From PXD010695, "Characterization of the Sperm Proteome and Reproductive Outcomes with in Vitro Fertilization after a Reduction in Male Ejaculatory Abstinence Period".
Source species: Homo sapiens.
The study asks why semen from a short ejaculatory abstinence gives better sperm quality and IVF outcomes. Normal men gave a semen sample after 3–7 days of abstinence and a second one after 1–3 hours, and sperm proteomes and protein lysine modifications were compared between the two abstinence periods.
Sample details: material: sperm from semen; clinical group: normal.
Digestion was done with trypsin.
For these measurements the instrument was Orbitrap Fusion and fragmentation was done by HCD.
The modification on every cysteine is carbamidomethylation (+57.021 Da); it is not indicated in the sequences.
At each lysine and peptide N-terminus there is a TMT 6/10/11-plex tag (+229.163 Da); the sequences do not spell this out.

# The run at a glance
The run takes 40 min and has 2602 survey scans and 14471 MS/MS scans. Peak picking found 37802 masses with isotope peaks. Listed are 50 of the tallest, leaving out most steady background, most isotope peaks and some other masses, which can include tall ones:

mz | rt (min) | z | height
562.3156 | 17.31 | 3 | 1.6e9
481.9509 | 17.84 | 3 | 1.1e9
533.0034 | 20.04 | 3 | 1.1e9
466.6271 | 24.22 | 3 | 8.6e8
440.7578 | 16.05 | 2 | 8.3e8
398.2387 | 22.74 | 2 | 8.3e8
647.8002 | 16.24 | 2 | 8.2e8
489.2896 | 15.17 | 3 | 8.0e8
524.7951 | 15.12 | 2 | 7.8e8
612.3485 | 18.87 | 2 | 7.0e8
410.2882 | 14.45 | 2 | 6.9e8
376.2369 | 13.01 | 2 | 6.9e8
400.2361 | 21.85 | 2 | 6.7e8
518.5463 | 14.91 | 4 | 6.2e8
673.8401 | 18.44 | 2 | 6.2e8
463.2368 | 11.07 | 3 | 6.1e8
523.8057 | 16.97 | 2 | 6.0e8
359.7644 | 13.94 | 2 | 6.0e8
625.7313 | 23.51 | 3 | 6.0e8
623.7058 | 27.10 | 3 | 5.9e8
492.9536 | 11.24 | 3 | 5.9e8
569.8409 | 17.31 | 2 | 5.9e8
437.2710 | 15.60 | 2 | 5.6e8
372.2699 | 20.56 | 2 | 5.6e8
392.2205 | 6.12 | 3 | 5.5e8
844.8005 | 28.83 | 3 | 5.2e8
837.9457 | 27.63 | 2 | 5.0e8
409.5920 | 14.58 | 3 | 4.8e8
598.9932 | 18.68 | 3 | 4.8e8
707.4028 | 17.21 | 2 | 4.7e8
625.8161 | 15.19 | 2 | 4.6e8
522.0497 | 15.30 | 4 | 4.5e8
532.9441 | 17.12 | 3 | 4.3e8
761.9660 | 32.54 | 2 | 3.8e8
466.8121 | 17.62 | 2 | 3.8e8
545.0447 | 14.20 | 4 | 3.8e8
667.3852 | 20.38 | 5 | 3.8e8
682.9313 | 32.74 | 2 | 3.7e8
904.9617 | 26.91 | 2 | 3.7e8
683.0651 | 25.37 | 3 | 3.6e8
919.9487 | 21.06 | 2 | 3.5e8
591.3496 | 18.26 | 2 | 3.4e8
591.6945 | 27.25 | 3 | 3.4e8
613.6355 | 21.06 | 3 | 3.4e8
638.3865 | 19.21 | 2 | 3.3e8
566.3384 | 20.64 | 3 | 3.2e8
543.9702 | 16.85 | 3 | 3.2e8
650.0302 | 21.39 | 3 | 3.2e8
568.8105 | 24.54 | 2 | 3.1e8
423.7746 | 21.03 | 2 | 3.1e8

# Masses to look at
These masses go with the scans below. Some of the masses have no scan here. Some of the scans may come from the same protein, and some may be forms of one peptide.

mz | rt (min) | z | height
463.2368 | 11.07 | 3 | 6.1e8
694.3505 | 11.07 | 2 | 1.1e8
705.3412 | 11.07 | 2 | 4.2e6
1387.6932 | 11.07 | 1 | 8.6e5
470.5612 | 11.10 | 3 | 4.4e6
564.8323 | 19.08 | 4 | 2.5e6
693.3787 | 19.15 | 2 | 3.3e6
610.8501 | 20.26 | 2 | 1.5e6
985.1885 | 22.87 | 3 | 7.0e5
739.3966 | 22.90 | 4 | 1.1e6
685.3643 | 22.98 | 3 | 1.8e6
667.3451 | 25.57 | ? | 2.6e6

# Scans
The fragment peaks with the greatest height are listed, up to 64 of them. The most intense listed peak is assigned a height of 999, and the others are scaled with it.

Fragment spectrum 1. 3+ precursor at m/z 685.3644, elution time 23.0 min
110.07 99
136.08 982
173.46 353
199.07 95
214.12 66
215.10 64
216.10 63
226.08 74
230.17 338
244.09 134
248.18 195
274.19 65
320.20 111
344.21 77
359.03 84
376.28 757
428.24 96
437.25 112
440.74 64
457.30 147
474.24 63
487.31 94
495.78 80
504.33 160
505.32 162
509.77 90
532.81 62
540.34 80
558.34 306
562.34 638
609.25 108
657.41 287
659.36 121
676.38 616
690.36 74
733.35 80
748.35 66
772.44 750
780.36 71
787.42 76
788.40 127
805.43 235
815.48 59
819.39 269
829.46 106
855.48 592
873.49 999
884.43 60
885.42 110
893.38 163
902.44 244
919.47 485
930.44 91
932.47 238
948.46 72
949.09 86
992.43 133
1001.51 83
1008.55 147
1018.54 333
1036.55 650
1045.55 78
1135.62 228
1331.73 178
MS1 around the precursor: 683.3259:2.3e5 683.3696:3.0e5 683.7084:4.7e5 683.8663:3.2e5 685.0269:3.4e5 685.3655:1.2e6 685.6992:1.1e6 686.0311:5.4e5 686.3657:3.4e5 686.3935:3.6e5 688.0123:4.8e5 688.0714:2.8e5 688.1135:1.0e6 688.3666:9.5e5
Explained peaks: 873.49 -> b6; 136.08 -> immonium Y; 376.28 -> y1; 772.44 -> b5; 1036.55 -> b7; 562.34 -> y3; 676.38 -> y4; 855.48 -> b6-H2O; 919.47 -> y6; 230.17 -> cleaved tag; 1018.54 -> y7; 558.34 -> b3; 657.41 -> b4; 902.44 -> y6-NH3; 805.43 -> y5; 1135.62 -> b8; 505.32 -> y2; 457.30 -> b2; 1008.55 -> a7; 244.09 -> int. NE; 788.40 -> y5-NH3; 659.36 -> y4-NH3; 487.31 -> y2-H2O; 509.77 -> y7^2+; 1001.51 -> y7-NH3; 540.34 -> b3-H2O; 344.21 -> b1; 787.42 -> y5-H2O; 226.08 -> int. NE-H2O; 214.12 -> int. VN; 215.10 -> int. VD; 216.10 -> int. NE-CO
Hits:
  NLTVDTYVNENGEK (99%)

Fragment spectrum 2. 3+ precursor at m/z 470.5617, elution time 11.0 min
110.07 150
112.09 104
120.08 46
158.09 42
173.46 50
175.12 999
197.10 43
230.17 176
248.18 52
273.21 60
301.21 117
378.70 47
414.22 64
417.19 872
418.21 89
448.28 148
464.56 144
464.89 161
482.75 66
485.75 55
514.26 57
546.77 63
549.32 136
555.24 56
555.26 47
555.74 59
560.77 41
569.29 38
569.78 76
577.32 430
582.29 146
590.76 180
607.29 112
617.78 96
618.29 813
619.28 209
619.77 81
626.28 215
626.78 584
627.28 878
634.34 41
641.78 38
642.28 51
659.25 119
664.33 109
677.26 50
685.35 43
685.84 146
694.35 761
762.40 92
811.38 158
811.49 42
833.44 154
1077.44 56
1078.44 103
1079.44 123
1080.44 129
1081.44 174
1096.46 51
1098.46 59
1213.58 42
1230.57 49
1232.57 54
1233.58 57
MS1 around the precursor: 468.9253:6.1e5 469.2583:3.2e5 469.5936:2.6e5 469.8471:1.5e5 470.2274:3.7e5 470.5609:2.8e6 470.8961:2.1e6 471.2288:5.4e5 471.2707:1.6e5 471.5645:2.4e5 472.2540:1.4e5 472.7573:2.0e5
Explained peaks: 175.12 -> y1; 417.19 -> y8^2+; 618.29 -> b10^2+; 577.32 -> b3; 230.17 -> cleaved tag; 464.89 -> precursor-NH3^3+; 833.44 -> b6; 110.07 -> immonium H; 448.28 -> b2; 464.56 -> precursor-H2O^3+; 549.32 -> a3; 301.21 -> b1; 112.09 -> immonium R-NH3; 762.40 -> b5; 273.21 -> a1; 555.74 -> y10^2+ 13C; 514.26 -> b8^2+; 555.24 -> y10^2+; 485.75 -> b7^2+; 120.08 -> immonium F; 158.09 -> y1-NH3; 634.34 -> b4
Hits:
  AFEGQAHGADR plus a sodium ion in place of a proton (+21.982 Da), site not determined (90%)

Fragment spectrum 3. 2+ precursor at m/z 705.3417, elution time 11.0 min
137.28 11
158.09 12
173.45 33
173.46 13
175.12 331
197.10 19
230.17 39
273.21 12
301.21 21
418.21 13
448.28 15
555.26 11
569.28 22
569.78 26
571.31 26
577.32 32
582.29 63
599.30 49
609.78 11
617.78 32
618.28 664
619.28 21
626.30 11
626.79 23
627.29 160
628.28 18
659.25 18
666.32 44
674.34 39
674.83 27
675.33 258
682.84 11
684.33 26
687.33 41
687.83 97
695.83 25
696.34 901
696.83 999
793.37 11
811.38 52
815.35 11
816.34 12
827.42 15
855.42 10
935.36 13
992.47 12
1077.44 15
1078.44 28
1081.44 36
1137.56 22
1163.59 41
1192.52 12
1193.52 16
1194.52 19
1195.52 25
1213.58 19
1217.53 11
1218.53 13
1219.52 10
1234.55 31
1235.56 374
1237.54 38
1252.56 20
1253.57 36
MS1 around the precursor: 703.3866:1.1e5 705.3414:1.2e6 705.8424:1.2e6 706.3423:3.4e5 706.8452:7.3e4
Same neutral mass as scan 2, at another charge and at about the same time. A modification may sit on another residue here, which would move the fragments between the two sites. Shared peaks include scan 2's b1, b2, b10^2+ and y1.
Explained peaks: 696.83 -> precursor-H2O^2+ 13C; 696.34 -> precursor-H2O^2+; 618.28 -> b10^2+; 1235.56 -> b10; 175.12 -> y1; 811.38 -> y8; 599.30 -> b3; 230.17 -> cleaved tag; 571.31 -> a3; 301.21 -> b1; 448.28 -> b2; 827.42 -> a6; 1218.53 -> b10-NH3; 418.21 -> y4; 158.09 -> y1-NH3; 992.47 -> b7; 273.21 -> a1; 626.30 -> y6; 793.37 -> y8-H2O; 555.26 -> y5; 855.42 -> b6
Hits:
  AFEGQAHGADR, carrying a sodium ion in place of a proton (+21.982 Da) at an undetermined site (90%)

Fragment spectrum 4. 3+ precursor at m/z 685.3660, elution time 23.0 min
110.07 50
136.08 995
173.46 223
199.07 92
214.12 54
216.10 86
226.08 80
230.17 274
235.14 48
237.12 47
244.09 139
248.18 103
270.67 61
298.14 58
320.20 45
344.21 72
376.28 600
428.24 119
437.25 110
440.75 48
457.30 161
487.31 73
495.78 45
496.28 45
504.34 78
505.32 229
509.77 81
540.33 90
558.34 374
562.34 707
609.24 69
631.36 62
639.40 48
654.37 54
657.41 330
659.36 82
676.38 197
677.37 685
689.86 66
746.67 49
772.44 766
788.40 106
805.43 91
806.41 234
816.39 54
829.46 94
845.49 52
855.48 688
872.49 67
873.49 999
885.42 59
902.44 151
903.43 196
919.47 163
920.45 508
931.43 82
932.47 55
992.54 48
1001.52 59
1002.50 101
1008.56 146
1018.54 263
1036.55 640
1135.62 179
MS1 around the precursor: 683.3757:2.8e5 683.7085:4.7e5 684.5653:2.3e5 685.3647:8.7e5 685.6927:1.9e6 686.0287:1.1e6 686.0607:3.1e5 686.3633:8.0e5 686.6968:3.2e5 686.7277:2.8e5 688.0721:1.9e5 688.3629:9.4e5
Same precursor as scan 1 and at about the same time. Recurring here: that scan's y1, y2, y3, y4, y5, y6, y7 and y7^2+.
Explained peaks: 873.49 -> b6; 136.08 -> immonium Y; 772.44 -> b5; 562.34 -> y3; 855.48 -> b6-H2O; 1036.55 -> b7; 376.28 -> y1; 558.34 -> b3; 657.41 -> b4; 230.17 -> cleaved tag; 1018.54 -> y7; 505.32 -> y2; 676.38 -> y4; 1135.62 -> b8; 919.47 -> y6; 457.30 -> b2; 902.44 -> y6-NH3; 1008.56 -> a7; 244.09 -> int. NE; 788.40 -> y5-NH3; 805.43 -> y5; 540.33 -> b3-H2O; 216.10 -> int. NE-CO; 659.36 -> y4-NH3; 509.77 -> y7^2+; 226.08 -> int. NE-H2O; 487.31 -> y2-H2O; 344.21 -> b1; 1001.52 -> y7-NH3; 214.12 -> int. VN; 845.49 -> a6; 639.40 -> b4-H2O
Hits:
  NLTVDTYVNENGEK (99%)

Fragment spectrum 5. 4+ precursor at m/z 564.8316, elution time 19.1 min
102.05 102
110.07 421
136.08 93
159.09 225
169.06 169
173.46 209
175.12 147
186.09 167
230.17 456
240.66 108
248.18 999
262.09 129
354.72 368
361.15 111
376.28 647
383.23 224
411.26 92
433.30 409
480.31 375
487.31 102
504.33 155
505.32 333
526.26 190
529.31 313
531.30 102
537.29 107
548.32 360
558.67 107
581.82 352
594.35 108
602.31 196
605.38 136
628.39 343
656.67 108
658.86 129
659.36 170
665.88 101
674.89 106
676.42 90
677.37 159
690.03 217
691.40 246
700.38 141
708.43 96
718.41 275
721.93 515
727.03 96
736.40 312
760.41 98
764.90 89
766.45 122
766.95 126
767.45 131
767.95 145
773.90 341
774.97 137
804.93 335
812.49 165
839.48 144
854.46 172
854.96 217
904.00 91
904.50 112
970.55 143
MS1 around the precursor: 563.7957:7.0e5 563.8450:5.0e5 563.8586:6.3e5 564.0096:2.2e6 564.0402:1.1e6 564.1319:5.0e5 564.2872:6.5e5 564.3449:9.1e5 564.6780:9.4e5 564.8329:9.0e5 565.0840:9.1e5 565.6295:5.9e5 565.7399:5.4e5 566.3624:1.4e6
Explained peaks: 376.28 -> y1; 230.17 -> cleaved tag; 110.07 -> immonium H; 480.31 -> b2; 354.72 -> b4^2+; 718.41 -> y9^2+; 504.33 -> y2; 839.48 -> y11^2+; 605.38 -> y3; 240.66 -> b2^2+; 674.89 -> y8^2+; 102.05 -> immonium E; 487.31 -> y2-NH3; 665.88 -> y8-H2O^2+; 708.43 -> b4; 411.26 -> b5^2+; 676.42 -> y4
Hits:
  IHVELSEKGEATQK (99%)

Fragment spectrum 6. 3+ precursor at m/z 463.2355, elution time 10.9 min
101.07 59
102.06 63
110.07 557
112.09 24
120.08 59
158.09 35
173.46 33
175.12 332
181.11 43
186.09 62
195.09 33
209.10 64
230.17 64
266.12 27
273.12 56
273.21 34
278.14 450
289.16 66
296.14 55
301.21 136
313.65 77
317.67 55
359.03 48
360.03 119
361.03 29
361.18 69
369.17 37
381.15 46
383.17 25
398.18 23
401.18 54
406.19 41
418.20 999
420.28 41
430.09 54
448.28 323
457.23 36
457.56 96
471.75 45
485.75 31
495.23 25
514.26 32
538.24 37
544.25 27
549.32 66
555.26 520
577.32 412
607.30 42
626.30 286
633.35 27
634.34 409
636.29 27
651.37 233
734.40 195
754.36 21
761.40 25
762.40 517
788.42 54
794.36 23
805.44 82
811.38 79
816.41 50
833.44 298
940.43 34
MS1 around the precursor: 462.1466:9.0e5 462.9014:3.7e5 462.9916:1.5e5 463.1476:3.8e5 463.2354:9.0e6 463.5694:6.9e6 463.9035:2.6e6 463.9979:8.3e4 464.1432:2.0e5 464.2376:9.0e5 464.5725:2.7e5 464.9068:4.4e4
Compared with scan 2, this peptide measures about 21.98 Da lighter. Recurring here: scan 2's b2, b3, b4, b5, b6, b7^2+, b8^2+ and y1. Shifted by that mass, divided by the ion's charge: scan 2's b10^2+ to 607.30, y8^2+ to 406.19, y10^2+ to 544.25.
Explained peaks: 418.20 -> y4; 110.07 -> immonium H; 555.26 -> y5; 762.40 -> b5; 278.14 -> y5^2+; 577.32 -> b3; 634.34 -> b4; 175.12 -> y1; 448.28 -> b2; 833.44 -> b6; 626.30 -> y6; 734.40 -> a5; 301.21 -> b1; 457.56 -> precursor-NH3^3+; 805.44 -> a6; 811.38 -> y8; 313.65 -> y6^2+; 361.18 -> y3; 549.32 -> a3; 209.10 -> int. AH; 230.17 -> cleaved tag; 102.06 -> immonium E; 186.09 -> int. GQ; 120.08 -> immonium F; 101.07 -> immonium Q; 273.12 -> y2-NH3; 401.18 -> y4-NH3; 816.41 -> b6-NH3; 381.15 -> int. HGAD; 181.11 -> int. AH-CO; 607.30 -> b10^2+; 420.28 -> a2; 406.19 -> y8^2+; 538.24 -> y5-NH3; 369.17 -> y7-NH3^2+; 457.23 -> precursor-H2O^3+; 158.09 -> y1-NH3; 273.21 -> a1; 940.43 -> y9; 195.09 -> int. HG; 514.26 -> b8^2+; 485.75 -> b7^2+; 266.12 -> int. AHG; 544.25 -> y10^2+; 112.09 -> immonium R-NH3; 794.36 -> y8-NH3; 754.36 -> y7
Hits:
  AFEGQAHGADR (99%)

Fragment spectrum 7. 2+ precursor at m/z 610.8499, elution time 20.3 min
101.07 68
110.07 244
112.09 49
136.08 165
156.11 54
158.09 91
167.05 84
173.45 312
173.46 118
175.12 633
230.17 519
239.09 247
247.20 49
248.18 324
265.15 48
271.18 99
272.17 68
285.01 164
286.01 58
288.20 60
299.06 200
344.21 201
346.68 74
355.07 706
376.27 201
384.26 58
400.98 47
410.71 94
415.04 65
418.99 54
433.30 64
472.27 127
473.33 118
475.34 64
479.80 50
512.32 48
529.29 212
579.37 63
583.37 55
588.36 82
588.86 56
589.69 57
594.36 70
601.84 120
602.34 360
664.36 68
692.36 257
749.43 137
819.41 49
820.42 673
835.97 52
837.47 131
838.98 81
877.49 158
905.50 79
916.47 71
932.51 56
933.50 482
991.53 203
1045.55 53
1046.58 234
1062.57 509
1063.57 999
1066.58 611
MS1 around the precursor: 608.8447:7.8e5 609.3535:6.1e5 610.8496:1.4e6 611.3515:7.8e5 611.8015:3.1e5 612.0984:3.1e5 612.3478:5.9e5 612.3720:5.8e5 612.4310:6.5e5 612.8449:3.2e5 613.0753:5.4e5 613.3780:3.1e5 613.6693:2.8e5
Explained peaks: 820.42 -> b5; 175.12 -> y1; 230.17 -> cleaved tag; 933.50 -> b6; 602.34 -> precursor-NH3^2+; 692.36 -> b4; 1046.58 -> b7; 529.29 -> b3; 344.21 -> b1; 136.08 -> immonium Y; 877.49 -> y7; 749.43 -> y6; 472.27 -> b2; 601.84 -> precursor-H2O^2+; 271.18 -> y2-NH3; 158.09 -> y1-NH3; 905.50 -> a6; 916.47 -> b6-NH3; 101.07 -> immonium Q; 664.36 -> a4; 288.20 -> y2; 384.26 -> y3-NH3; 112.09 -> immonium R-NH3; 512.32 -> y4-NH3
Hits:
  NQGYQLLR (99%)

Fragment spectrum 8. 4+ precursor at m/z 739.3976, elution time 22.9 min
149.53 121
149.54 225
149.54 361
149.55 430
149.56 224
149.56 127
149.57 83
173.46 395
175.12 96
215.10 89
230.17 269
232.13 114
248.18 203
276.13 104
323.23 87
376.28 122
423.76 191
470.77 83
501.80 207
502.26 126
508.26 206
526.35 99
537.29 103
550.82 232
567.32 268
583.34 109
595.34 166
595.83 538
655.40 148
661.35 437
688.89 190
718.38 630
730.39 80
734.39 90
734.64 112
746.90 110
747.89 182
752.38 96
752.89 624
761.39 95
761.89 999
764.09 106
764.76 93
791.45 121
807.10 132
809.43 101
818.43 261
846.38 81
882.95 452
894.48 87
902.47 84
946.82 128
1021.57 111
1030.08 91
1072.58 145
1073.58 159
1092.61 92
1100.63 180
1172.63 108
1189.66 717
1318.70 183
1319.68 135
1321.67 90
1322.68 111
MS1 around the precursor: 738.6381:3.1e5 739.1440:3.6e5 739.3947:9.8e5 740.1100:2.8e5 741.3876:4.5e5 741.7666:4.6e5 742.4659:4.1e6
Explained peaks: 761.89 -> b11^2+; 1189.66 -> y9; 718.38 -> b10^2+; 752.89 -> b11-H2O^2+; 595.83 -> b8^2+; 882.95 -> b13^2+; 661.35 -> b9^2+; 230.17 -> cleaved tag; 567.32 -> b7^2+; 818.43 -> b12^2+; 501.80 -> b6^2+; 423.76 -> b4^2+; 1318.70 -> y10; 595.34 -> y9^2+; 655.40 -> int. EPAK; 807.10 -> b17^3+; 232.13 -> y2; 734.64 -> precursor-H2O^4+; 1021.57 -> y7; 764.09 -> b16^3+; 809.43 -> b12-H2O^2+; 526.35 -> int. PAK; 1092.61 -> y8; 215.10 -> y2-NH3
Hits:
  SGKDGVMGMNSIEPAKETTTNV isolated at M+1 (99%)

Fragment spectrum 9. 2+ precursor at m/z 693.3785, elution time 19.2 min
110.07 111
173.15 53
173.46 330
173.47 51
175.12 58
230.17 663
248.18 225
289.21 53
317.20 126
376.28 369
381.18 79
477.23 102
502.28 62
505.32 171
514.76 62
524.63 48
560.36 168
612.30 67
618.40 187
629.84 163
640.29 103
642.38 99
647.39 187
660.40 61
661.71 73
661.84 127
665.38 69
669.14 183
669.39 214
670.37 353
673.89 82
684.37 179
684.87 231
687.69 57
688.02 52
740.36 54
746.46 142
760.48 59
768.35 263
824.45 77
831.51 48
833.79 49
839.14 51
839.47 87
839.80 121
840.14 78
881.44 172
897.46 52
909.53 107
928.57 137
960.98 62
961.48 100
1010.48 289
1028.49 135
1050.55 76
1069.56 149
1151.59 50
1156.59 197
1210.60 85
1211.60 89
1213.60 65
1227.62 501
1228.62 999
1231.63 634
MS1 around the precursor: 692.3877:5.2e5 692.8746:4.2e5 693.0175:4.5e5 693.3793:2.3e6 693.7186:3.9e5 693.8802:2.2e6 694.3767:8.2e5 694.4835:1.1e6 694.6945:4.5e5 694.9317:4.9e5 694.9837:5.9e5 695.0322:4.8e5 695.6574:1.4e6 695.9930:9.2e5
Explained peaks: 230.17 -> cleaved tag; 376.28 -> y1; 1010.48 -> b6; 768.35 -> b4; 684.87 -> precursor-NH3^2+; 618.40 -> y3; 684.37 -> precursor-H2O^2+; 881.44 -> b5; 505.32 -> y2; 1069.56 -> y6; 746.46 -> y4; 317.20 -> b1; 909.53 -> y5; 640.29 -> b3; 477.23 -> b2; 612.30 -> a3; 740.36 -> a4; 289.21 -> a1
Hits:
  SCYQLEK (99%)

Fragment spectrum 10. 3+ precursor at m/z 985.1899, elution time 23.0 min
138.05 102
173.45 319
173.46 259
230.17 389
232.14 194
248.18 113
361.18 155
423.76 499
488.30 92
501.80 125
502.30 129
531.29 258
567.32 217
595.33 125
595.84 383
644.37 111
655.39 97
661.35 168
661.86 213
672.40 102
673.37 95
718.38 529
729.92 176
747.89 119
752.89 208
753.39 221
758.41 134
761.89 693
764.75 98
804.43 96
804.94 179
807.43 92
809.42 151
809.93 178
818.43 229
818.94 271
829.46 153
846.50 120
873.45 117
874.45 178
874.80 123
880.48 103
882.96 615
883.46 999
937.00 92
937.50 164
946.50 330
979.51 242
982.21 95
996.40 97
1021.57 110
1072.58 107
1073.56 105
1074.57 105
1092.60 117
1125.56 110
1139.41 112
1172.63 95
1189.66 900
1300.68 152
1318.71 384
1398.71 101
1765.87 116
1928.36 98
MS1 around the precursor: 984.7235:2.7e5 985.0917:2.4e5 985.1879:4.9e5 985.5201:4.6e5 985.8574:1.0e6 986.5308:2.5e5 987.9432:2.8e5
Explained peaks: 883.46 -> b13^2+ 13C; 1189.66 -> y9; 761.89 -> b11^2+; 882.96 -> b13^2+; 718.38 -> b10^2+; 423.76 -> b4^2+; 230.17 -> cleaved tag; 1318.71 -> y10; 595.84 -> b8^2+; 818.94 -> b12^2+ 13C; 979.51 -> precursor-NH3^3+; 818.43 -> b12^2+; 753.39 -> b11-NH3^2+; 567.32 -> b7^2+; 752.89 -> b11-H2O^2+; 874.45 -> b13-NH3^2+; 809.93 -> b12-NH3^2+; 661.35 -> b9^2+; 1300.68 -> y10-H2O; 809.42 -> b12-H2O^2+; 502.30 -> b6^2+ 13C; 501.80 -> b6^2+; 595.33 -> y9^2+; 846.50 -> b4; 873.45 -> y14-H2O^2+; 1092.60 -> y8; 1021.57 -> y7; 655.39 -> int. EPAK; 1172.63 -> b8-H2O
Hits:
  SGKDGVMGMNSIEPAKETTTNV (99%)

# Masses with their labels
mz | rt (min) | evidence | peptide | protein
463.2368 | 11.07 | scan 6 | AFEGQAHGADR | SLC2A14 (or a close relative)
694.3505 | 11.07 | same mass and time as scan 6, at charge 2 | AFEGQAHGADR | SLC2A14 (or a close relative)
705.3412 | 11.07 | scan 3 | AFEGQAHGADR, carrying a sodium ion in place of a proton (+21.982 Da) at an undetermined site | SLC2A14 (or a close relative)
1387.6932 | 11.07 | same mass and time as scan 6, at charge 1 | AFEGQAHGADR | SLC2A14 (or a close relative)
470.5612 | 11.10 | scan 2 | AFEGQAHGADR and a sodium ion in place of a proton (+21.982 Da), position not fixed by the fragments | SLC2A14 (or a close relative)
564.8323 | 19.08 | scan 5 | IHVELSEKGEATQK | EEA1
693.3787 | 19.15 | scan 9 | SCYQLEK | LIFR
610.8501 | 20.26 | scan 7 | NQGYQLLR | LIFR
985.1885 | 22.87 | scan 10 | SGKDGVMGMNSIEPAKETTTNV | SLC2A14
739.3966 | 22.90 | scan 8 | SGKDGVMGMNSIEPAKETTTNV isolated at M+1 | SLC2A14
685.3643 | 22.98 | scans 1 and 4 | NLTVDTYVNENGEK | TGM4
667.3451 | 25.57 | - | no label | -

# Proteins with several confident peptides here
- Scans 2, 3, 6, 8 and 10: 2 peptides of Solute carrier family 2, facilitated glucose transporter member 14 (SLC2A14, Q8TDB8). These scans cover residues 488-520 of its 520 residues. 1 of the peptides could also come from a close relative.
- Scans 7 and 9: 2 peptides of Leukemia inhibitory factor receptor (LIFR, P42702). These scans cover residues 89-95 and 706-713 of its 1097 residues.